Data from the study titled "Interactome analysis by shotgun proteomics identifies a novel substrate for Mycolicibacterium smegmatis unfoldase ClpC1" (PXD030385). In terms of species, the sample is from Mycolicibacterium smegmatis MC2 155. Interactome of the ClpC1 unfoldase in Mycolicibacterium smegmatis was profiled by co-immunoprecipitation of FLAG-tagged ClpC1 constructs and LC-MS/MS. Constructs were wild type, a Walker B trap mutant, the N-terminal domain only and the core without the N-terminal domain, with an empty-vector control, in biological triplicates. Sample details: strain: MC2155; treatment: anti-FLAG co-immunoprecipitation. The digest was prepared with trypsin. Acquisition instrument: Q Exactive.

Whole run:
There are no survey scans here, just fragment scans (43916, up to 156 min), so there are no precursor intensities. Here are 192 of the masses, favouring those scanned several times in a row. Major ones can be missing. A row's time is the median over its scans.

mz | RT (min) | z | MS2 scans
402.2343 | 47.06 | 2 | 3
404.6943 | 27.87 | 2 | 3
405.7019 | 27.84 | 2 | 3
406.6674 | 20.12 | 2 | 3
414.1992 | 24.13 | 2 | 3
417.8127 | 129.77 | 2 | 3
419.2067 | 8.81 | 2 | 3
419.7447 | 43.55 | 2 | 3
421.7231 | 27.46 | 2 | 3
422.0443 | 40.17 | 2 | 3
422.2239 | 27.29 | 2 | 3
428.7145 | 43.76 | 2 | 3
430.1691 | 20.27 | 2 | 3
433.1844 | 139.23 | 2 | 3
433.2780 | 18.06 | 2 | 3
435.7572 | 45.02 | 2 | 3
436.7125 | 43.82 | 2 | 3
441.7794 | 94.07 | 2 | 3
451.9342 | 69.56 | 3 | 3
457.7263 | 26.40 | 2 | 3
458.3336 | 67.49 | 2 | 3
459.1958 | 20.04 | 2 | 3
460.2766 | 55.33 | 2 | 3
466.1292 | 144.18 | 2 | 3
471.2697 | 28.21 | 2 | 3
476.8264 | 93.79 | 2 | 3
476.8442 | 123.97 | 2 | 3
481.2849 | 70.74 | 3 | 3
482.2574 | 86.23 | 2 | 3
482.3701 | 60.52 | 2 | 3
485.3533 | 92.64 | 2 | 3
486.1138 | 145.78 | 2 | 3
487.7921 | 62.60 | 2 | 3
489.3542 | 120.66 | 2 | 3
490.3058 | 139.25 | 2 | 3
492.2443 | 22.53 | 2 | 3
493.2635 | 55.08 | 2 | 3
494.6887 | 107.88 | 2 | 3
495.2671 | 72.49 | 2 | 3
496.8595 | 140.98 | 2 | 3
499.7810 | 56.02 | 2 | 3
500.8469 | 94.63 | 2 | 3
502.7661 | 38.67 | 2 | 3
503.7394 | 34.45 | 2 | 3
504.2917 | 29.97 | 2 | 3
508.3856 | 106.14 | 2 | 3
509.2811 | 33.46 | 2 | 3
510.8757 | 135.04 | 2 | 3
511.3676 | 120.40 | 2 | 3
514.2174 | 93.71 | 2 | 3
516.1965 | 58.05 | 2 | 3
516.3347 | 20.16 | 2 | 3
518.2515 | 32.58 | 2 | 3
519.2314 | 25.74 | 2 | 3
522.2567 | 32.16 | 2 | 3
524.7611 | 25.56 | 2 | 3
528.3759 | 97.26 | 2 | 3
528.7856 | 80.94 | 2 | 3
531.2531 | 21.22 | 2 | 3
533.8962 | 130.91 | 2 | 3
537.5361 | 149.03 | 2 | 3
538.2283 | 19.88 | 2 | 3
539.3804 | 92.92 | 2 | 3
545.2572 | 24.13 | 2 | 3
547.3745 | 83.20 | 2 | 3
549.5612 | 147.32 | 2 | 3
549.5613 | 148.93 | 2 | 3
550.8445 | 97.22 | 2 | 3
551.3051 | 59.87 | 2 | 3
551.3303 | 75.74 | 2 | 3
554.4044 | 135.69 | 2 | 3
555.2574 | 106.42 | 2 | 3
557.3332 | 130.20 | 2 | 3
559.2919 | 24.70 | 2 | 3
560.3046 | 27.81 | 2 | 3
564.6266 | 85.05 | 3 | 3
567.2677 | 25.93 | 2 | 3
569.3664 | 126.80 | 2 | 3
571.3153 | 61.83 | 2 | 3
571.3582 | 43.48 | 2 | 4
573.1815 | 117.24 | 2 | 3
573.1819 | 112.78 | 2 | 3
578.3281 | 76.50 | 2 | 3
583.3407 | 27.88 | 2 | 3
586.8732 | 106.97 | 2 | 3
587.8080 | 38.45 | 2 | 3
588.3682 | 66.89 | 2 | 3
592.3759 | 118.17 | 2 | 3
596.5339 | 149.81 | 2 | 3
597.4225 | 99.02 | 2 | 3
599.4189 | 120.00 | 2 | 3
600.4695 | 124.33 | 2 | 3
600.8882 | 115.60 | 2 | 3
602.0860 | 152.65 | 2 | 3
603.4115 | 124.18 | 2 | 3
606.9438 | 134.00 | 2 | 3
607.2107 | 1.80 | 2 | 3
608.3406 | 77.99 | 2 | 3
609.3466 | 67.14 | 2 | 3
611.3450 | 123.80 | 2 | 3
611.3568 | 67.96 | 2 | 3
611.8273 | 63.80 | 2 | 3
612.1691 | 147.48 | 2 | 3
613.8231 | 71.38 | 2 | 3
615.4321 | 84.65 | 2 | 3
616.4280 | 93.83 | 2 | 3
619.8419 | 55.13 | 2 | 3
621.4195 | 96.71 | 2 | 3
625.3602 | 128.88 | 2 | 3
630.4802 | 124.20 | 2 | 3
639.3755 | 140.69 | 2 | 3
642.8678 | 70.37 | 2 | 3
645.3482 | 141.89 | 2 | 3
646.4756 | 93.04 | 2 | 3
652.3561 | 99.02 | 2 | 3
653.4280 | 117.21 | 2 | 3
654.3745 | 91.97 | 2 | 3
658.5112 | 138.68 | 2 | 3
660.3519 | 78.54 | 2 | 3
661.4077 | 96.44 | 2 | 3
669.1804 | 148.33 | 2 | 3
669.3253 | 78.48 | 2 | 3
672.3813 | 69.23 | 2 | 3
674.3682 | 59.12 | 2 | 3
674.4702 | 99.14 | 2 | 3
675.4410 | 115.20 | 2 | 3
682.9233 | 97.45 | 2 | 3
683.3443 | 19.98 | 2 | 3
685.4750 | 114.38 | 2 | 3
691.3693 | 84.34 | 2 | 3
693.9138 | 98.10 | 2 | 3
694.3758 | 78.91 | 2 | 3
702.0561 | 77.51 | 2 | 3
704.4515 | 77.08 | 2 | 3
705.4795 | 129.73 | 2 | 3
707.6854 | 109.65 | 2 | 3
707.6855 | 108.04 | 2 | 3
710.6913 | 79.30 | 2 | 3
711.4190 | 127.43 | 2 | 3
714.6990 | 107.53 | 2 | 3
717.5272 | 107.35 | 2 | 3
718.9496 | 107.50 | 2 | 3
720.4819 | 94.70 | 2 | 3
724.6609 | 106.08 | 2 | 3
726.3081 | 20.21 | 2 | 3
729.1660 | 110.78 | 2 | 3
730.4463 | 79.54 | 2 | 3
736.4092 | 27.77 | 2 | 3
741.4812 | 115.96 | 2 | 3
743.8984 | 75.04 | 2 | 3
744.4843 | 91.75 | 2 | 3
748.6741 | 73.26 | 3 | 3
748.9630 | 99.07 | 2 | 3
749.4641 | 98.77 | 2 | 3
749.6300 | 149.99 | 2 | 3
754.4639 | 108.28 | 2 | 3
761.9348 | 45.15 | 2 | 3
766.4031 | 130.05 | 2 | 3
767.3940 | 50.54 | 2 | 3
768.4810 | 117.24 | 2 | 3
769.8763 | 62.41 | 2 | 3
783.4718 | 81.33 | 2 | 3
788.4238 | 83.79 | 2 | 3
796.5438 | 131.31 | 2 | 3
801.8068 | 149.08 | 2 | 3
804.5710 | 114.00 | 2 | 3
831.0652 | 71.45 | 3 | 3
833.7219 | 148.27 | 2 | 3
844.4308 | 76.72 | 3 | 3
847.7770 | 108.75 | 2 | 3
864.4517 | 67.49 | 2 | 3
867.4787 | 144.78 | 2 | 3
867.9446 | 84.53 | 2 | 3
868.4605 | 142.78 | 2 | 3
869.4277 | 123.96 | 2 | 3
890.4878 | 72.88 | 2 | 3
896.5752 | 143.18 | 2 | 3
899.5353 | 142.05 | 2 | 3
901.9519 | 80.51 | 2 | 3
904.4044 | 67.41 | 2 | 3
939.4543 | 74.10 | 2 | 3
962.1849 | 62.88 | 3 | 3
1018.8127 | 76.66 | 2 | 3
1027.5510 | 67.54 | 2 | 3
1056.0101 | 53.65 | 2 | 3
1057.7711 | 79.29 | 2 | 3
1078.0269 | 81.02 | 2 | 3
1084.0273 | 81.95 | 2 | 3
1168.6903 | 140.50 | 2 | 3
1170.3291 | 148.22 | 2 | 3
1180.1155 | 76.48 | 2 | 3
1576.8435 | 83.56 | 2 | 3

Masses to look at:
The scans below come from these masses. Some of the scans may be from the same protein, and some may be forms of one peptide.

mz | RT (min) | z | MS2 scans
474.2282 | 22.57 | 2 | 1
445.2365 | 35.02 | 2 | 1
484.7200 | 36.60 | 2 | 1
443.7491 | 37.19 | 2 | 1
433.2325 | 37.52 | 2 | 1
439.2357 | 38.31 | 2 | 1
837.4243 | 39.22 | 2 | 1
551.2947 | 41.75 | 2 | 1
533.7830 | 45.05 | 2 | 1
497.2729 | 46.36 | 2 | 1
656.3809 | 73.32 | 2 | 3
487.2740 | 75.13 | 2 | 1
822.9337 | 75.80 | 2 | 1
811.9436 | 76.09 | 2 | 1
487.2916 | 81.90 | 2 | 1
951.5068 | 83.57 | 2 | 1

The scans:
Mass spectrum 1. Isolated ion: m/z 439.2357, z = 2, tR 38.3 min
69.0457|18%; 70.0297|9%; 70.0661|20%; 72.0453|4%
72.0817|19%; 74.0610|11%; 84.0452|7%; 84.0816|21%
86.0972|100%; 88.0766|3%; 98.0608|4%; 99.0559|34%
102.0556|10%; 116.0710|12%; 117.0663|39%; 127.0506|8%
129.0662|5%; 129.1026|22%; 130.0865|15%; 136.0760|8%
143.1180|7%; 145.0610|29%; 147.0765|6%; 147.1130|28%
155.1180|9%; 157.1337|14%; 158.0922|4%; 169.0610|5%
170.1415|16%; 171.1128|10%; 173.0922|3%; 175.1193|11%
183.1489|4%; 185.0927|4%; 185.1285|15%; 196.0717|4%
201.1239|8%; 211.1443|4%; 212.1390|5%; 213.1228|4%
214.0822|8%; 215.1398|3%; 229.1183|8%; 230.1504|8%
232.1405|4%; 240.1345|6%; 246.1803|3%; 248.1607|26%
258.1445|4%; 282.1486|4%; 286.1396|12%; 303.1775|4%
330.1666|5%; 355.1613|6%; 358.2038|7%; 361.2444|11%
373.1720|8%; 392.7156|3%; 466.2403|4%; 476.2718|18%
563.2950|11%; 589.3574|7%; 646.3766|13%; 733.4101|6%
Shortlist:
- GSSGIDLTK (very strong)
Source protein: Chaperone protein DnaK (dnaK, A0QQC8)
What each peak is: 86.0972 [immonium L/I], 117.0663 [a2], 145.0610 [b2], 147.1130 [y1], 248.1607 [y2], 129.1026 [y1-H2O], 84.0816 [immonium K-NH3], 476.2718 [y4], 130.0865 [y1-NH3], 646.3766 [y6], 286.1396 [int. GID], 361.2444 [y3], 74.0610 [immonium T], 171.1128 [int. GI], 127.0506 [b2-H2O], 373.1720 [int. SGID], 229.1183 [int. ID], 214.0822 [b3-H2O], 201.1239 [int. ID-CO], 230.1504 [y2-H2O], 143.1180 [int. GI-CO], 589.3574 [y5], 358.2038 [y7-H2O++], 240.1345 [int. SGI-H2O], 733.4101 [y7], 330.1666 [int. DLT], 258.1445 [int. SGI], 215.1398 [int. LT]

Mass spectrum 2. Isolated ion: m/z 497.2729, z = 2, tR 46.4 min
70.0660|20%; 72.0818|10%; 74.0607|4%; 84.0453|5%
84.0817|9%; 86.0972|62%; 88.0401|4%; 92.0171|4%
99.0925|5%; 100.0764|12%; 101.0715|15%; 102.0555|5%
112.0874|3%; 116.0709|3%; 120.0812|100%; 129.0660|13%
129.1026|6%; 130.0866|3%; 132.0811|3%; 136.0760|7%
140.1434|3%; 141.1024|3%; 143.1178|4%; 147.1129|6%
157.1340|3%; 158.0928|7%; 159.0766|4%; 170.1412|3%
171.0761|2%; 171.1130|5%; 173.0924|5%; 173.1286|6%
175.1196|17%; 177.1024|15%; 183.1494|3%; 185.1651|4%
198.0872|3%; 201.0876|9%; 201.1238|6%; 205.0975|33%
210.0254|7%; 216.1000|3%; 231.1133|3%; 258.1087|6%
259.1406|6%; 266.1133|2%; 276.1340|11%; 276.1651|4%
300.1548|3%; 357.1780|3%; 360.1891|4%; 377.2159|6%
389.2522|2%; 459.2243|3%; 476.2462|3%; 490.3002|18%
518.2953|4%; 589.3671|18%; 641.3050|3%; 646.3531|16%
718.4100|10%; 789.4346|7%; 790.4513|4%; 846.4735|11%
Shortlist:
- FGAEVITTR (very strong)
Source protein: Response regulator receiver modulated FAD-dependent pyridine nucleotide-disulfide oxidoreductase (MSMEI_1480, I7FGH9)
What each peak is: 120.0812 [immonium F], 86.0972 [immonium L/I], 205.0975 [b2], 490.3002 [y4], 589.3671 [y5], 175.1196 [y1], 177.1024 [a2], 101.0715 [int. GA-CO], 129.0660 [int. GA], 846.4735 [y8], 276.1340 [b3], 718.4100 [y6], 72.0818 [immonium V], 201.0876 [int. AE], 789.4346 [y7], 158.0928 [y1-NH3], 377.2159 [y3], 258.1087 [int. GAE], 259.1406 [y2-NH3], 102.0555 [immonium E], 173.0924 [int. AE-CO], 84.0453 [immonium E-H2O], 276.1651 [y2], 360.1891 [y3-NH3], 74.0607 [immonium T], 300.1548 [int. AEV], 112.0874 [immonium R-NH3], 357.1780 [int. GAEV]

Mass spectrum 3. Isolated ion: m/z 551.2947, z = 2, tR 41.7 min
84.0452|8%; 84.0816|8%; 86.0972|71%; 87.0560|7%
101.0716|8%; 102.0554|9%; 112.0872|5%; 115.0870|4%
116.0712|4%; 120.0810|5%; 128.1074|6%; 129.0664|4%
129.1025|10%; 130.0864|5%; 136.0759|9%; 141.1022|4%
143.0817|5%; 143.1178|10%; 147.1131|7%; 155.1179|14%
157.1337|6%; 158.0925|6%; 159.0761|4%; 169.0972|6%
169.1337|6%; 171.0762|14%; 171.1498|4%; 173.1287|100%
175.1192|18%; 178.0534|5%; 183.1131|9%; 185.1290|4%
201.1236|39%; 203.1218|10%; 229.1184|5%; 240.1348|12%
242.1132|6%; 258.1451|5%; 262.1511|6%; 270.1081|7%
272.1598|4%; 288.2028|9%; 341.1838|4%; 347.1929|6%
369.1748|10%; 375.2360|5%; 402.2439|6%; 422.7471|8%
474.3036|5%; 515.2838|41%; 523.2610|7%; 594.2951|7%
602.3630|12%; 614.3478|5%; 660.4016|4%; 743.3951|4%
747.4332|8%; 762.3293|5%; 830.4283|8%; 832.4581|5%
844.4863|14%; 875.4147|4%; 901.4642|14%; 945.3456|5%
Shortlist:
- SIASEVPAAEK (strong)
Source protein: Pyruvate carboxylase (pca, I7G857)
What each peak is: 173.1287 [a2], 86.0972 [immonium L/I], 515.2838 [y5], 201.1236 [b2], 901.4642 [y9], 240.1348 [int. PAA], 129.1025 [y1-H2O], 369.1748 [int. PAAE], 102.0554 [immonium E], 183.1131 [b2-H2O], 830.4283 [y8], 84.0816 [immonium K-NH3], 84.0452 [immonium E-H2O], 147.1131 [y1], 347.1929 [y3], 169.0972 [int. PA], 157.1337 [int. IA-CO], 229.1184 [int. EV], 614.3478 [y6], 258.1451 [y5++], 130.0864 [y1-NH3], 143.0817 [int. AA], 141.1022 [int. PA-CO], 185.1290 [int. IA], 115.0870 [int. AA-CO], 159.0761 [int. AS], 272.1598 [b3], 341.1838 [b4-H2O], 743.3951 [y7]

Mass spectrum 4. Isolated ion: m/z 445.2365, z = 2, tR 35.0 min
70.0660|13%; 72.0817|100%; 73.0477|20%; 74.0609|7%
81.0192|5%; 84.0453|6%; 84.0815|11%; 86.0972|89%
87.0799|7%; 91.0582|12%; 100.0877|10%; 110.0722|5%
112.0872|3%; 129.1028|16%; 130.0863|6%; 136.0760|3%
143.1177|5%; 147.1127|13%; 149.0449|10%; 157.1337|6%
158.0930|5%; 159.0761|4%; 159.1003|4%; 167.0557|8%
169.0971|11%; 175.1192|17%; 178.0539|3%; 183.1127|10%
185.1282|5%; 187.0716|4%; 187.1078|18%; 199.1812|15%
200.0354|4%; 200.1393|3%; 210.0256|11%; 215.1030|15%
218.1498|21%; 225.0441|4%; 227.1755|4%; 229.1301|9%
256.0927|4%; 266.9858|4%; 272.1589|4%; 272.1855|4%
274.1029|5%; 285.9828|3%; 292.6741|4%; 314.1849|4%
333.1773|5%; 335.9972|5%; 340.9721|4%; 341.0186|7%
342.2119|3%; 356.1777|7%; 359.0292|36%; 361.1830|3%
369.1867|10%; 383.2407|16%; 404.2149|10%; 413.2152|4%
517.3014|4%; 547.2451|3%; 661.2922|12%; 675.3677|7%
Shortlist:
- VDSAIADAK (very strong)
Source protein: Chaperone protein DnaK (dnaK, A0QQC8)
What each peak is: 72.0817 [immonium V], 86.0972 [immonium L/I], 218.1498 [y2], 187.1078 [a2], 129.1028 [y1-H2O], 215.1030 [b2], 147.1127 [y1], 84.0815 [immonium K-NH3], 404.2149 [y4], 675.3677 [y7], 157.1337 [int. AI-CO], 130.0863 [y1-NH3], 185.1282 [int. AI], 333.1773 [y3], 274.1029 [int. DSA], 256.0927 [int. DSA-H2O], 272.1589 [int. SAI], 517.3014 [y5], 187.0716 [int. AD], 159.0761 [int. SA], 200.1393 [y2-H2O]

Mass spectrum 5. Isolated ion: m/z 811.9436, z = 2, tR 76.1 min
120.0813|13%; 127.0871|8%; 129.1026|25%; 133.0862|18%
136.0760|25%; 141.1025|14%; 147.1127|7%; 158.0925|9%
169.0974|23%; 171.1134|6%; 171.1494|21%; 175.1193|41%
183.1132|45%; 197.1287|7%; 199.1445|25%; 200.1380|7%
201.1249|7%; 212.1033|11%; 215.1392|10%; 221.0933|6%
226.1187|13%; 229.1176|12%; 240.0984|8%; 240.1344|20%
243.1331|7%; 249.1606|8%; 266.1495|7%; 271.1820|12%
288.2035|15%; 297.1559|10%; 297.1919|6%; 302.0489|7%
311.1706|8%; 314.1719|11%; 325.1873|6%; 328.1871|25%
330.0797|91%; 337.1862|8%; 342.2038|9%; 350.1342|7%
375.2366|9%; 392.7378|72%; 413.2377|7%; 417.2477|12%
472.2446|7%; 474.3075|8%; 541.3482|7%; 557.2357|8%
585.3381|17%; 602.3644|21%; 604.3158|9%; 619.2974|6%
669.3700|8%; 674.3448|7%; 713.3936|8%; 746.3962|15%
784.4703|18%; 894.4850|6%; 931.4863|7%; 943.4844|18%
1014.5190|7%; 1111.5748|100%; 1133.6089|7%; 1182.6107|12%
Shortlist:
- VVELAPAPNLSDELR (very strong)
Source protein: Pyruvate carboxylase (pca, I7G857)
What each peak is: 1111.5748 [y10], 175.1193 [y1], 199.1445 [b2], 328.1871 [b3], 171.1494 [a2], 240.1344 [int. APA], 943.4844 [y8], 288.2035 [y2], 417.2477 [y3], 1182.6107 [y11], 314.1719 [int. ELA], 158.0925 [y1-NH3], 342.2038 [int. VEL], 337.1862 [int. APAP], 1014.5190 [y9], 472.2446 [y8++], 413.2377 [int. VELA], 266.1495 [int. PAP], 325.1873 [int. PNL]

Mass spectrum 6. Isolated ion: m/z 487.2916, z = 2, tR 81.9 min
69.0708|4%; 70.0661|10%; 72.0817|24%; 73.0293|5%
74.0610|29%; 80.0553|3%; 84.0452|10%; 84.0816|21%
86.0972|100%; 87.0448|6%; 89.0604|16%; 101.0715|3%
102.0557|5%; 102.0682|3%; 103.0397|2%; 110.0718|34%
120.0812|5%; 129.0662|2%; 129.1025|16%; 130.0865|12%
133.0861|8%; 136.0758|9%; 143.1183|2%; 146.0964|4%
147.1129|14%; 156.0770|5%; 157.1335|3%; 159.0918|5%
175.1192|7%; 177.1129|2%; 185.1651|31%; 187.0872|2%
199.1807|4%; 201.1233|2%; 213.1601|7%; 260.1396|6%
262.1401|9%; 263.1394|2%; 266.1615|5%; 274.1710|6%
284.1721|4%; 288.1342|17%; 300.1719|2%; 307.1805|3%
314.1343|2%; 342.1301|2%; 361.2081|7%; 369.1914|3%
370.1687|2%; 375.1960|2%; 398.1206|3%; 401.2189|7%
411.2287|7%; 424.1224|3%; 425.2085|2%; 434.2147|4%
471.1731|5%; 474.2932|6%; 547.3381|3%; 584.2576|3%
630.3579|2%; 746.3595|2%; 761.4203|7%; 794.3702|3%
Shortlist:
- IVTWLVDK (very strong)
Source protein: Chaperone protein DnaK (dnaK, A0QQC8)
What each peak is: 86.0972 [immonium L/I], 185.1651 [a2], 74.0610 [immonium T], 72.0817 [immonium V], 84.0816 [immonium K-NH3], 288.1342 [int. TW], 129.1025 [y1-H2O], 147.1129 [y1], 130.0865 [y1-NH3], 262.1401 [y2], 361.2081 [y3], 761.4203 [y6], 401.2189 [int. TWL], 213.1601 [b2], 260.1396 [int. TW-CO], 474.2932 [y4], 159.0918 [immonium W], 300.1719 [int. WL], 201.1233 [int. VT]

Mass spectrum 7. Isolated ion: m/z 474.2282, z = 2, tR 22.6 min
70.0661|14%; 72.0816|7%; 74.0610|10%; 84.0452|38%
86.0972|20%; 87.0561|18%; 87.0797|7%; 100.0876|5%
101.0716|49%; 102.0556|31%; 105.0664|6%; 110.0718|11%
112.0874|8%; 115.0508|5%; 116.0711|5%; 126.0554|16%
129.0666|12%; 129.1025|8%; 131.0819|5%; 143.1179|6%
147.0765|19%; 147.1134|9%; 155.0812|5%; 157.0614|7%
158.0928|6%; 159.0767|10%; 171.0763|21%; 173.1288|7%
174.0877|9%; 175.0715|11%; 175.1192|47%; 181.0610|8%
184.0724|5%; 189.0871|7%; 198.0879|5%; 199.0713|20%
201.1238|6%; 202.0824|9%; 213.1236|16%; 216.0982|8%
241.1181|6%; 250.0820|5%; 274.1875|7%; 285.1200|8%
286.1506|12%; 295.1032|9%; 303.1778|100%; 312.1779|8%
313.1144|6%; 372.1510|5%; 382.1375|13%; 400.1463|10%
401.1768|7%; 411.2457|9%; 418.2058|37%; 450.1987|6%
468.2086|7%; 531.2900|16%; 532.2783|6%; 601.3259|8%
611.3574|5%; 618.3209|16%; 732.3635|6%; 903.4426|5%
Shortlist:
- TGEQEEVR (strong)
Source protein: Response regulator receiver modulated FAD-dependent pyridine nucleotide-disulfide oxidoreductase (MSMEI_1480, I7FGH9)
What each peak is: 101.0716 [immonium Q], 175.1192 [y1], 84.0452 [immonium E-H2O], 102.0556 [immonium E], 74.0610 [a1], 159.0767 [b2], 112.0874 [immonium R-NH3], 72.0816 [immonium V], 274.1875 [y2], 158.0928 [y1-NH3], 532.2783 [y4], 131.0819 [a2]

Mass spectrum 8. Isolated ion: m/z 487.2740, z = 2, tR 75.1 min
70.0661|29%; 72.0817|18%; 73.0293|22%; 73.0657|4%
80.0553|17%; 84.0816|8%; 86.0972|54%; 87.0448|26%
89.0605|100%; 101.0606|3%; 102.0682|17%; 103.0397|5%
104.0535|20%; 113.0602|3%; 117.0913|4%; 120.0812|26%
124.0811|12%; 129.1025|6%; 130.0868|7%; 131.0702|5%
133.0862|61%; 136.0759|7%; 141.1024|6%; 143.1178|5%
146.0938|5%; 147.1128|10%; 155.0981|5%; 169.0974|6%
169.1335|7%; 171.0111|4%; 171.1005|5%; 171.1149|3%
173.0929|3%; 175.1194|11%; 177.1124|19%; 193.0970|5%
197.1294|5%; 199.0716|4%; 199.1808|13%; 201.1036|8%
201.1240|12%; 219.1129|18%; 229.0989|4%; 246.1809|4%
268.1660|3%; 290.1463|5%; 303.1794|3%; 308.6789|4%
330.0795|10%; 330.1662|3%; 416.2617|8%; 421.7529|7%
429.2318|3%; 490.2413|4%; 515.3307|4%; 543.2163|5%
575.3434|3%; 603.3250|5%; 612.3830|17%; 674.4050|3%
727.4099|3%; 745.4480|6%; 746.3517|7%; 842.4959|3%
Shortlist:
- MPAVTDLVK (very strong)
Source protein: Chaperone protein DnaK (dnaK, A0QQC8)
What each peak is: 86.0972 [immonium L/I], 70.0661 [immonium P], 104.0535 [immonium M], 72.0817 [immonium V], 147.1128 [y1], 84.0816 [immonium K-NH3], 201.1036 [a2], 421.7529 [y8++], 130.0868 [y1-NH3], 129.1025 [y1-H2O], 745.4480 [y7], 229.0989 [b2], 246.1809 [y2], 674.4050 [y6], 575.3434 [y5], 842.4959 [y8], 330.1662 [int. TDL], 268.1660 [int. PAV], 429.2318 [int. VTDL]

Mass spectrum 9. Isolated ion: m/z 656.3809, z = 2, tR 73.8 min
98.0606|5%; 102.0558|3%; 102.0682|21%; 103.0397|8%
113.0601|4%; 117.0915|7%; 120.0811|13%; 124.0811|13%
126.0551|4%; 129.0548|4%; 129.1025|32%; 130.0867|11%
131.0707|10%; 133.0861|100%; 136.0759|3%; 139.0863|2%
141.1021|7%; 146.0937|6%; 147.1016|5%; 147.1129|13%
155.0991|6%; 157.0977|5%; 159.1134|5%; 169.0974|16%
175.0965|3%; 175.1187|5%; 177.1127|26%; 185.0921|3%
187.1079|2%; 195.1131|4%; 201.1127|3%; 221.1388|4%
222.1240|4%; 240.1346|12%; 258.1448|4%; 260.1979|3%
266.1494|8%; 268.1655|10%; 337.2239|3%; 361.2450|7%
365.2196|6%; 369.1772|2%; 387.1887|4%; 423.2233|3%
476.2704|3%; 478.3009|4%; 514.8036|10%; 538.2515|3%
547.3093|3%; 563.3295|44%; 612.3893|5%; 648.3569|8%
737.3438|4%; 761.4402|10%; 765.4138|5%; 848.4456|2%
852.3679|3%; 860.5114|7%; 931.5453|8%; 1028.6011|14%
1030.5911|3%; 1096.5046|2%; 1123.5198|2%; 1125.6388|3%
Shortlist:
- VSPPAVLTADTLK (very strong)
Source protein: Extracellular solute-binding protein, family protein 3 (MSMEG_1612, A0QSV2)
What each peak is: 563.3295 [y11++], 129.1025 [y1-H2O], 169.0974 [b2-H2O], 1028.6011 [y10], 147.1129 [y1], 130.0867 [y1-NH3], 761.4402 [y7], 514.8036 [y10++], 268.1655 [int. PAV], 931.5453 [y9], 648.3569 [y6], 266.1494 [b3-H2O], 860.5114 [y8], 361.2450 [y3], 365.2196 [int. PPAV], 159.1134 [a2], 478.3009 [int. PPAVL], 476.2704 [y4], 547.3093 [y5], 260.1979 [y2], 187.1079 [b2]

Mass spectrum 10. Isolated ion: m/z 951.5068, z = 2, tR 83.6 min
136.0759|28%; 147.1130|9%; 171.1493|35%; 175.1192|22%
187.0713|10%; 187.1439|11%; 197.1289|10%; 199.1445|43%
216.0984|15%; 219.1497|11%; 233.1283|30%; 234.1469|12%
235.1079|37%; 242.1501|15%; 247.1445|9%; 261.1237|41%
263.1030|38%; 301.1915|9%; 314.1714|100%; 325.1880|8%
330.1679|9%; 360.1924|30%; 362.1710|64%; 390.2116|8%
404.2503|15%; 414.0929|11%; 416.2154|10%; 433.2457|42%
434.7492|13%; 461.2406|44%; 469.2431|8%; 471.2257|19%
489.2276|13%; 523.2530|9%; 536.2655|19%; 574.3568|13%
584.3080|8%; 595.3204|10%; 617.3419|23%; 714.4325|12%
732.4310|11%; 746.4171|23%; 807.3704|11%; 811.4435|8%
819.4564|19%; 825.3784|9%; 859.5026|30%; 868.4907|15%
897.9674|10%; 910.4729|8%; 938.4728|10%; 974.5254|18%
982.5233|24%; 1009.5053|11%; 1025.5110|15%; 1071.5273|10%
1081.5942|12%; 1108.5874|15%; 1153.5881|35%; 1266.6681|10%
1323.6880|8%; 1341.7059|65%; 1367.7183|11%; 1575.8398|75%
Shortlist:
- VVDFVPYVYSGTGIAVSK with an M+1 precursor (very strong)
Source protein: Extracellular solute-binding protein, family protein 3 (MSMEG_1612, A0QSV2)
What each peak is: 314.1714 [b3], 1341.7059 [y13], 362.1710 [int. VDF], 461.2406 [b4], 199.1445 [b2], 433.2457 [a4], 171.1493 [a2], 360.1924 [int. VPY], 136.0759 [immonium Y], 982.5233 [y10], 819.4564 [y9], 216.0984 [int. GTG], 242.1501 [int. GIA], 404.2503 [y4], 574.3568 [y6], 1081.5942 [y11], 234.1469 [y2], 732.4310 [y8], 147.1130 [y1], 523.2530 [int. PYVY], 1323.6880 [y13-H2O]

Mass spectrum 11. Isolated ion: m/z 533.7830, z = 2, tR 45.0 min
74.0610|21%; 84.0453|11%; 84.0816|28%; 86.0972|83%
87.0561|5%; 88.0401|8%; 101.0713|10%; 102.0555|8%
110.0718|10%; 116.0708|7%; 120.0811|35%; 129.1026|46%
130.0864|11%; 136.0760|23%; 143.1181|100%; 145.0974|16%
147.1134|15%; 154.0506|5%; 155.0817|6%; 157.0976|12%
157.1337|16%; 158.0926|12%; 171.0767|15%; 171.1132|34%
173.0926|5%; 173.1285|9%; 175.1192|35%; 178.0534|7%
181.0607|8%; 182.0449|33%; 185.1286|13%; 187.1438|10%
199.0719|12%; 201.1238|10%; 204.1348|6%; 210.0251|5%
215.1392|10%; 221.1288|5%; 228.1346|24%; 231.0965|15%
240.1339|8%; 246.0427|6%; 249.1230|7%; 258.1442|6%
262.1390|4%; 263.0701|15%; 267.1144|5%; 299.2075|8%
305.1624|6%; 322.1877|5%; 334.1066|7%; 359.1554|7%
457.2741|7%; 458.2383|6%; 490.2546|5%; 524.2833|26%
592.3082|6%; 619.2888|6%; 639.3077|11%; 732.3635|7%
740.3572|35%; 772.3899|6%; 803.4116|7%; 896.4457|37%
Shortlist:
- AVGVTDTTFR (very strong)
Source protein: Pyruvate carboxylase (pca, I7G857)
What each peak is: 143.1181 [a2], 896.4457 [y8], 120.0811 [immonium F], 175.1192 [y1], 740.3572 [y6], 171.1132 [b2], 524.2833 [y4], 228.1346 [b3], 74.0610 [immonium T], 158.0926 [y1-NH3], 639.3077 [y5], 88.0401 [immonium D], 240.1339 [int. GVT-H2O], 258.1442 [int. GVT], 305.1624 [y2-NH3], 322.1877 [y2]

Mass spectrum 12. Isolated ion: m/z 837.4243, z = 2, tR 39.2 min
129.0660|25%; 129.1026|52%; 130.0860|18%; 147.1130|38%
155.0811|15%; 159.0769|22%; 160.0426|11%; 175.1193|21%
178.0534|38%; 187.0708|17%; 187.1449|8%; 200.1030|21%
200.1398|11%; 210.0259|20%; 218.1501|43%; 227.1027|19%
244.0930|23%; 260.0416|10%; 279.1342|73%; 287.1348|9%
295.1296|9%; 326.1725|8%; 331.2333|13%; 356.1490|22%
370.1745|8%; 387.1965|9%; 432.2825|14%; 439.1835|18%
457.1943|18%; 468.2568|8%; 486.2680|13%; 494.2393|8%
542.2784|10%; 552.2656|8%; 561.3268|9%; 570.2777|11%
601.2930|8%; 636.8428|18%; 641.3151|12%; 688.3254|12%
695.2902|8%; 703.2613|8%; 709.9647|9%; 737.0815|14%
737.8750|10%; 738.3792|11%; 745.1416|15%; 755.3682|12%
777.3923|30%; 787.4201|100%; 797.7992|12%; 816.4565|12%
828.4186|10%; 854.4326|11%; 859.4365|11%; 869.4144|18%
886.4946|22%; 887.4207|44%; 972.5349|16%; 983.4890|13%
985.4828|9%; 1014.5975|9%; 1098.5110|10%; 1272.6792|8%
Shortlist:
- GAASDGGGSKVPEETLAK (very strong)
Source protein: Chaperone protein DnaK (dnaK, A0QQC8)
What each peak is: 787.4201 [y7], 129.1026 [y1-H2O], 887.4207 [b11], 218.1501 [y2], 147.1130 [y1], 129.0660 [b2], 886.4946 [y8], 200.1030 [b3], 869.4144 [b11-H2O], 130.0860 [y1-NH3], 457.1943 [int. PEET], 636.8428 [y13++], 432.2825 [y4], 331.2333 [y3], 755.3682 [b17-H2O++], 641.3151 [int. PEETLA], 738.3792 [y15++ isotope], 570.2777 [int. PEETL], 200.1398 [y2-H2O], 828.4186 [precursor-H2O++], 737.8750 [y15++], 561.3268 [y5], 287.1348 [b4], 326.1725 [int. VPE], 1272.6792 [y13]

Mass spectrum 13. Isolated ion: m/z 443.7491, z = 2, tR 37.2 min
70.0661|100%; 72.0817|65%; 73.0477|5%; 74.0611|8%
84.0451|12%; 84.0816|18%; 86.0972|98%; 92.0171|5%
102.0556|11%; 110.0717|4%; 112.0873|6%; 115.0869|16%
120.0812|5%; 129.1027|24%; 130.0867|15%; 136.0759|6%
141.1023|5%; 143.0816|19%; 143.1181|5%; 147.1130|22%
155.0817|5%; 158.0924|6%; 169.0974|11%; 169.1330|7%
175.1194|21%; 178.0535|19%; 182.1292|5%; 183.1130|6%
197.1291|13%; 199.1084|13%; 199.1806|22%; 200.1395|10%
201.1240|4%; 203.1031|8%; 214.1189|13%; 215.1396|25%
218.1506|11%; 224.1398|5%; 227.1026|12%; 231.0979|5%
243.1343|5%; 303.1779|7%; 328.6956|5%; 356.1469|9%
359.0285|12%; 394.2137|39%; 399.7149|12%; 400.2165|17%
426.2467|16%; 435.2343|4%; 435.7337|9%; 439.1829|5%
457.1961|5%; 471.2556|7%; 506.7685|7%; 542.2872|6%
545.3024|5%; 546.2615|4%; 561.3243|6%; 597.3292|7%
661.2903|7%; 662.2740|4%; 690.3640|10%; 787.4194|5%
Compared with scan 12, this peptide measures about 787.35 Da lighter. Recurring here: that scan's y1, y2, y5 and y7.
Shortlist:
- VPEETLAK (very strong)
Source protein: Chaperone protein DnaK (dnaK, A0QQC8)
What each peak is: 70.0661 [immonium P], 86.0972 [immonium L/I], 72.0817 [immonium V], 394.2137 [y7++], 215.1396 [int. TL], 129.1027 [y1-H2O], 147.1130 [y1], 84.0816 [immonium K-NH3], 130.0867 [y1-NH3], 197.1291 [b2], 199.1084 [int. PE-CO], 227.1026 [int. PE], 84.0451 [immonium E-H2O], 218.1506 [y2], 102.0556 [immonium E], 200.1395 [y2-H2O], 690.3640 [y6], 356.1469 [int. PEE], 203.1031 [int. ET-CO], 74.0611 [immonium T], 169.1330 [a2], 561.3243 [y5], 231.0979 [int. ET], 787.4194 [y7], 457.1961 [int. PEET], 201.1240 [y2-NH3], 435.2343 [precursor-NH3++]

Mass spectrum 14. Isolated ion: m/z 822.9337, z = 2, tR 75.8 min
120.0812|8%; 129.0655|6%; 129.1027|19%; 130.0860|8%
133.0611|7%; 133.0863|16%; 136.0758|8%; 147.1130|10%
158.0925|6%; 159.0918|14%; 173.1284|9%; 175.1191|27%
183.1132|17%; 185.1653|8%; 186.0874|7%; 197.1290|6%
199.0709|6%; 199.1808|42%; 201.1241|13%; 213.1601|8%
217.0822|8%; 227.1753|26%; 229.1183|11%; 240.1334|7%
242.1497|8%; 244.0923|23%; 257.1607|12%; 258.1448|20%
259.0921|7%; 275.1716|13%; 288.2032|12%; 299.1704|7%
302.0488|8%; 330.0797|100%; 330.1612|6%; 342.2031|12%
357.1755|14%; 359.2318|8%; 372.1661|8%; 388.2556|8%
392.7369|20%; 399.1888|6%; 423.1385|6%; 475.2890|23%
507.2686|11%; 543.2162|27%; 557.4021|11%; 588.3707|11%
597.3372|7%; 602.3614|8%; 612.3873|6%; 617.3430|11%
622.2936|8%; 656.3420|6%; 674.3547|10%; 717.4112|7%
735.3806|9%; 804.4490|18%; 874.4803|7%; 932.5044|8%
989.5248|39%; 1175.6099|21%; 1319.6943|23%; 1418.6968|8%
Shortlist:
- ILDQWGQSELSIQK (very strong)
Source protein: Extracellular solute-binding protein, family protein 3 (MSMEG_1612, A0QSV2)
What each peak is: 199.1808 [a2], 989.5248 [y9], 227.1753 [b2], 475.2890 [y4], 1175.6099 [y10], 258.1448 [y2-NH3], 129.1027 [y1-H2O], 804.4490 [y7], 159.0918 [immonium W], 357.1755 [int. LDQ], 275.1716 [y2], 342.2031 [b3], 257.1607 [y2-H2O], 588.3707 [y5], 147.1130 [y1], 388.2556 [y3], 1418.6968 [y12], 932.5044 [y8], 130.0860 [y1-NH3], 372.1661 [int. QWG], 717.4112 [y6], 656.3420 [b5]

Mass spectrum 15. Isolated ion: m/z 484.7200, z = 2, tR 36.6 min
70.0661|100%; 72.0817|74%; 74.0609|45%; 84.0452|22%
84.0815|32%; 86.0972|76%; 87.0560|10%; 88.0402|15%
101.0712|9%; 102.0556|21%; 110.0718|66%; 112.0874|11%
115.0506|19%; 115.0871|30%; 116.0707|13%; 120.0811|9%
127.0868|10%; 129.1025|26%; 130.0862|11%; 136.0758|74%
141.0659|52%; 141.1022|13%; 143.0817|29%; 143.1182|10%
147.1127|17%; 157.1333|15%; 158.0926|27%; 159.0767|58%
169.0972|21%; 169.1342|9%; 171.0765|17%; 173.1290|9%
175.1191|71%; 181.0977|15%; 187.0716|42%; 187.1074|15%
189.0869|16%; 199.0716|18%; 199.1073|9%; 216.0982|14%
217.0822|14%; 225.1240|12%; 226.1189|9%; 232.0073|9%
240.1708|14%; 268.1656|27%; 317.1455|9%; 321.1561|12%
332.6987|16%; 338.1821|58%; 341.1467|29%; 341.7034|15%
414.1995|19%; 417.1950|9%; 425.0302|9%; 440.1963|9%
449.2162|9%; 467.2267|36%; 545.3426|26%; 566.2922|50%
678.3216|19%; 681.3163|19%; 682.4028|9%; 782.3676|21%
Shortlist:
- ADTDVEYR (very strong)
Source protein: Fumarate hydratase class II (fumC, A0R2U8)
What each peak is: 72.0817 [immonium V], 136.0758 [immonium Y], 175.1191 [y1], 159.0767 [a2], 338.1821 [y2], 566.2922 [y4], 74.0609 [immonium T], 187.0716 [b2], 467.2267 [y3], 158.0926 [y1-NH3], 84.0452 [immonium E-H2O], 102.0556 [immonium E], 782.3676 [y6], 681.3163 [y5], 88.0402 [immonium D], 321.1561 [y2-NH3], 112.0874 [immonium R-NH3], 440.1963 [y7-H2O++], 449.2162 [y3-H2O]

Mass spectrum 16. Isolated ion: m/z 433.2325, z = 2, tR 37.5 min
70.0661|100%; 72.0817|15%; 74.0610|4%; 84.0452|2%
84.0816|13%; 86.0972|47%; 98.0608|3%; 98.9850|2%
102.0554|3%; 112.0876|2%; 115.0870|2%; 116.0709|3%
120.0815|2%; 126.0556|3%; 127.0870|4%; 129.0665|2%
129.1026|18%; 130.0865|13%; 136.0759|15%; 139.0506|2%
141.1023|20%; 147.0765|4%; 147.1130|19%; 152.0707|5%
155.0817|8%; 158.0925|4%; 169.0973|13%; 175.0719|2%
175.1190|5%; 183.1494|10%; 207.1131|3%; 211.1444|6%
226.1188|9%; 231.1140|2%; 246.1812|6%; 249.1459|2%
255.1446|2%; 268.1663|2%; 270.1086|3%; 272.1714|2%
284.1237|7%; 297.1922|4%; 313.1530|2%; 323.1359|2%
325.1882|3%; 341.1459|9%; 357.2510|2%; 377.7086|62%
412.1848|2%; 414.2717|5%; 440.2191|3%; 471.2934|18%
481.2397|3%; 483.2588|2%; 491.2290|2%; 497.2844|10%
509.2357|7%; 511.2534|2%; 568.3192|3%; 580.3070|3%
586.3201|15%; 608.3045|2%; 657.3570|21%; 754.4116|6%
Shortlist:
- [+42.0106]-TGPAPQPR (very strong)
Source protein: Response regulator receiver modulated FAD-dependent pyridine nucleotide-disulfide oxidoreductase (MSMEI_1480, I7FGH9)
What each peak is: 70.0661 [immonium P], 497.2844 [y4], 226.1188 [int. GPA], 175.1190 [y1], 158.0925 [y1-NH3], 74.0610 [immonium T], 116.0709 [a1], 568.3192 [y5], 255.1446 [y2-NH3], 272.1714 [y2], 112.0876 [immonium R-NH3], 84.0452 [immonium Q-NH3], 249.1459 [y4++]

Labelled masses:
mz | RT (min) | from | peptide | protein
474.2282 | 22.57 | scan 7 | TGEQEEVR | Response regulator receiver modulated FAD-dependent pyridine nucleotide-disulfide oxidoreductase (I7FGH9)
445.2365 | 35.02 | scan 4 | VDSAIADAK | dnaK
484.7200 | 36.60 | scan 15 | ADTDVEYR | fumC
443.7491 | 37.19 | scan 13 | VPEETLAK | dnaK
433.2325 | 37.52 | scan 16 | [+42.0106]-TGPAPQPR | Response regulator receiver modulated FAD-dependent pyridine nucleotide-disulfide oxidoreductase (I7FGH9)
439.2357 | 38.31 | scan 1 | GSSGIDLTK | dnaK
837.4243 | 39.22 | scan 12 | GAASDGGGSKVPEETLAK | dnaK
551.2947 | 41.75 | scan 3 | SIASEVPAAEK | pca
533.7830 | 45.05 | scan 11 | AVGVTDTTFR | pca
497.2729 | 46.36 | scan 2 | FGAEVITTR | Response regulator receiver modulated FAD-dependent pyridine nucleotide-disulfide oxidoreductase (I7FGH9)
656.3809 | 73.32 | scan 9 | VSPPAVLTADTLK | Extracellular solute-binding protein, family protein 3 (A0QSV2)
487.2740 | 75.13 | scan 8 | MPAVTDLVK | dnaK
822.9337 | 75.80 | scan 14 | ILDQWGQSELSIQK | Extracellular solute-binding protein, family protein 3 (A0QSV2)
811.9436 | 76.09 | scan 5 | VVELAPAPNLSDELR | pca
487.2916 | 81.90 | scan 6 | IVTWLVDK | dnaK
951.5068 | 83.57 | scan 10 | VVDFVPYVYSGTGIAVSK with an M+1 precursor | Extracellular solute-binding protein, family protein 3 (A0QSV2)

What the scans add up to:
- Scans 1, 4, 6, 8, 12 and 13: 6 peptides of Chaperone protein DnaK (dnaK, A0QQC8). These scans cover residues 208-215, 218-226, 319-327 and 529-555 of its 622 residues.
- Scans 2, 7 and 16: 3 peptides of Response regulator receiver modulated FAD-dependent pyridine nucleotide-disulfide oxidoreductase (MSMEI_1480, I7FGH9). These scans cover residues 2-9, 303-311 and 464-471 of its 563 residues.
- Scans 3, 5 and 11: 3 peptides of Pyruvate carboxylase (pca, I7G857). These scans cover residues 238-252, 523-532 and 1043-1053 of its 1127 residues.
- Scans 9, 10 and 14: 3 peptides of Extracellular solute-binding protein, family protein 3 (MSMEG_1612, A0QSV2). These scans cover residues 40-52, 126-143 and 272-285 of its 285 residues.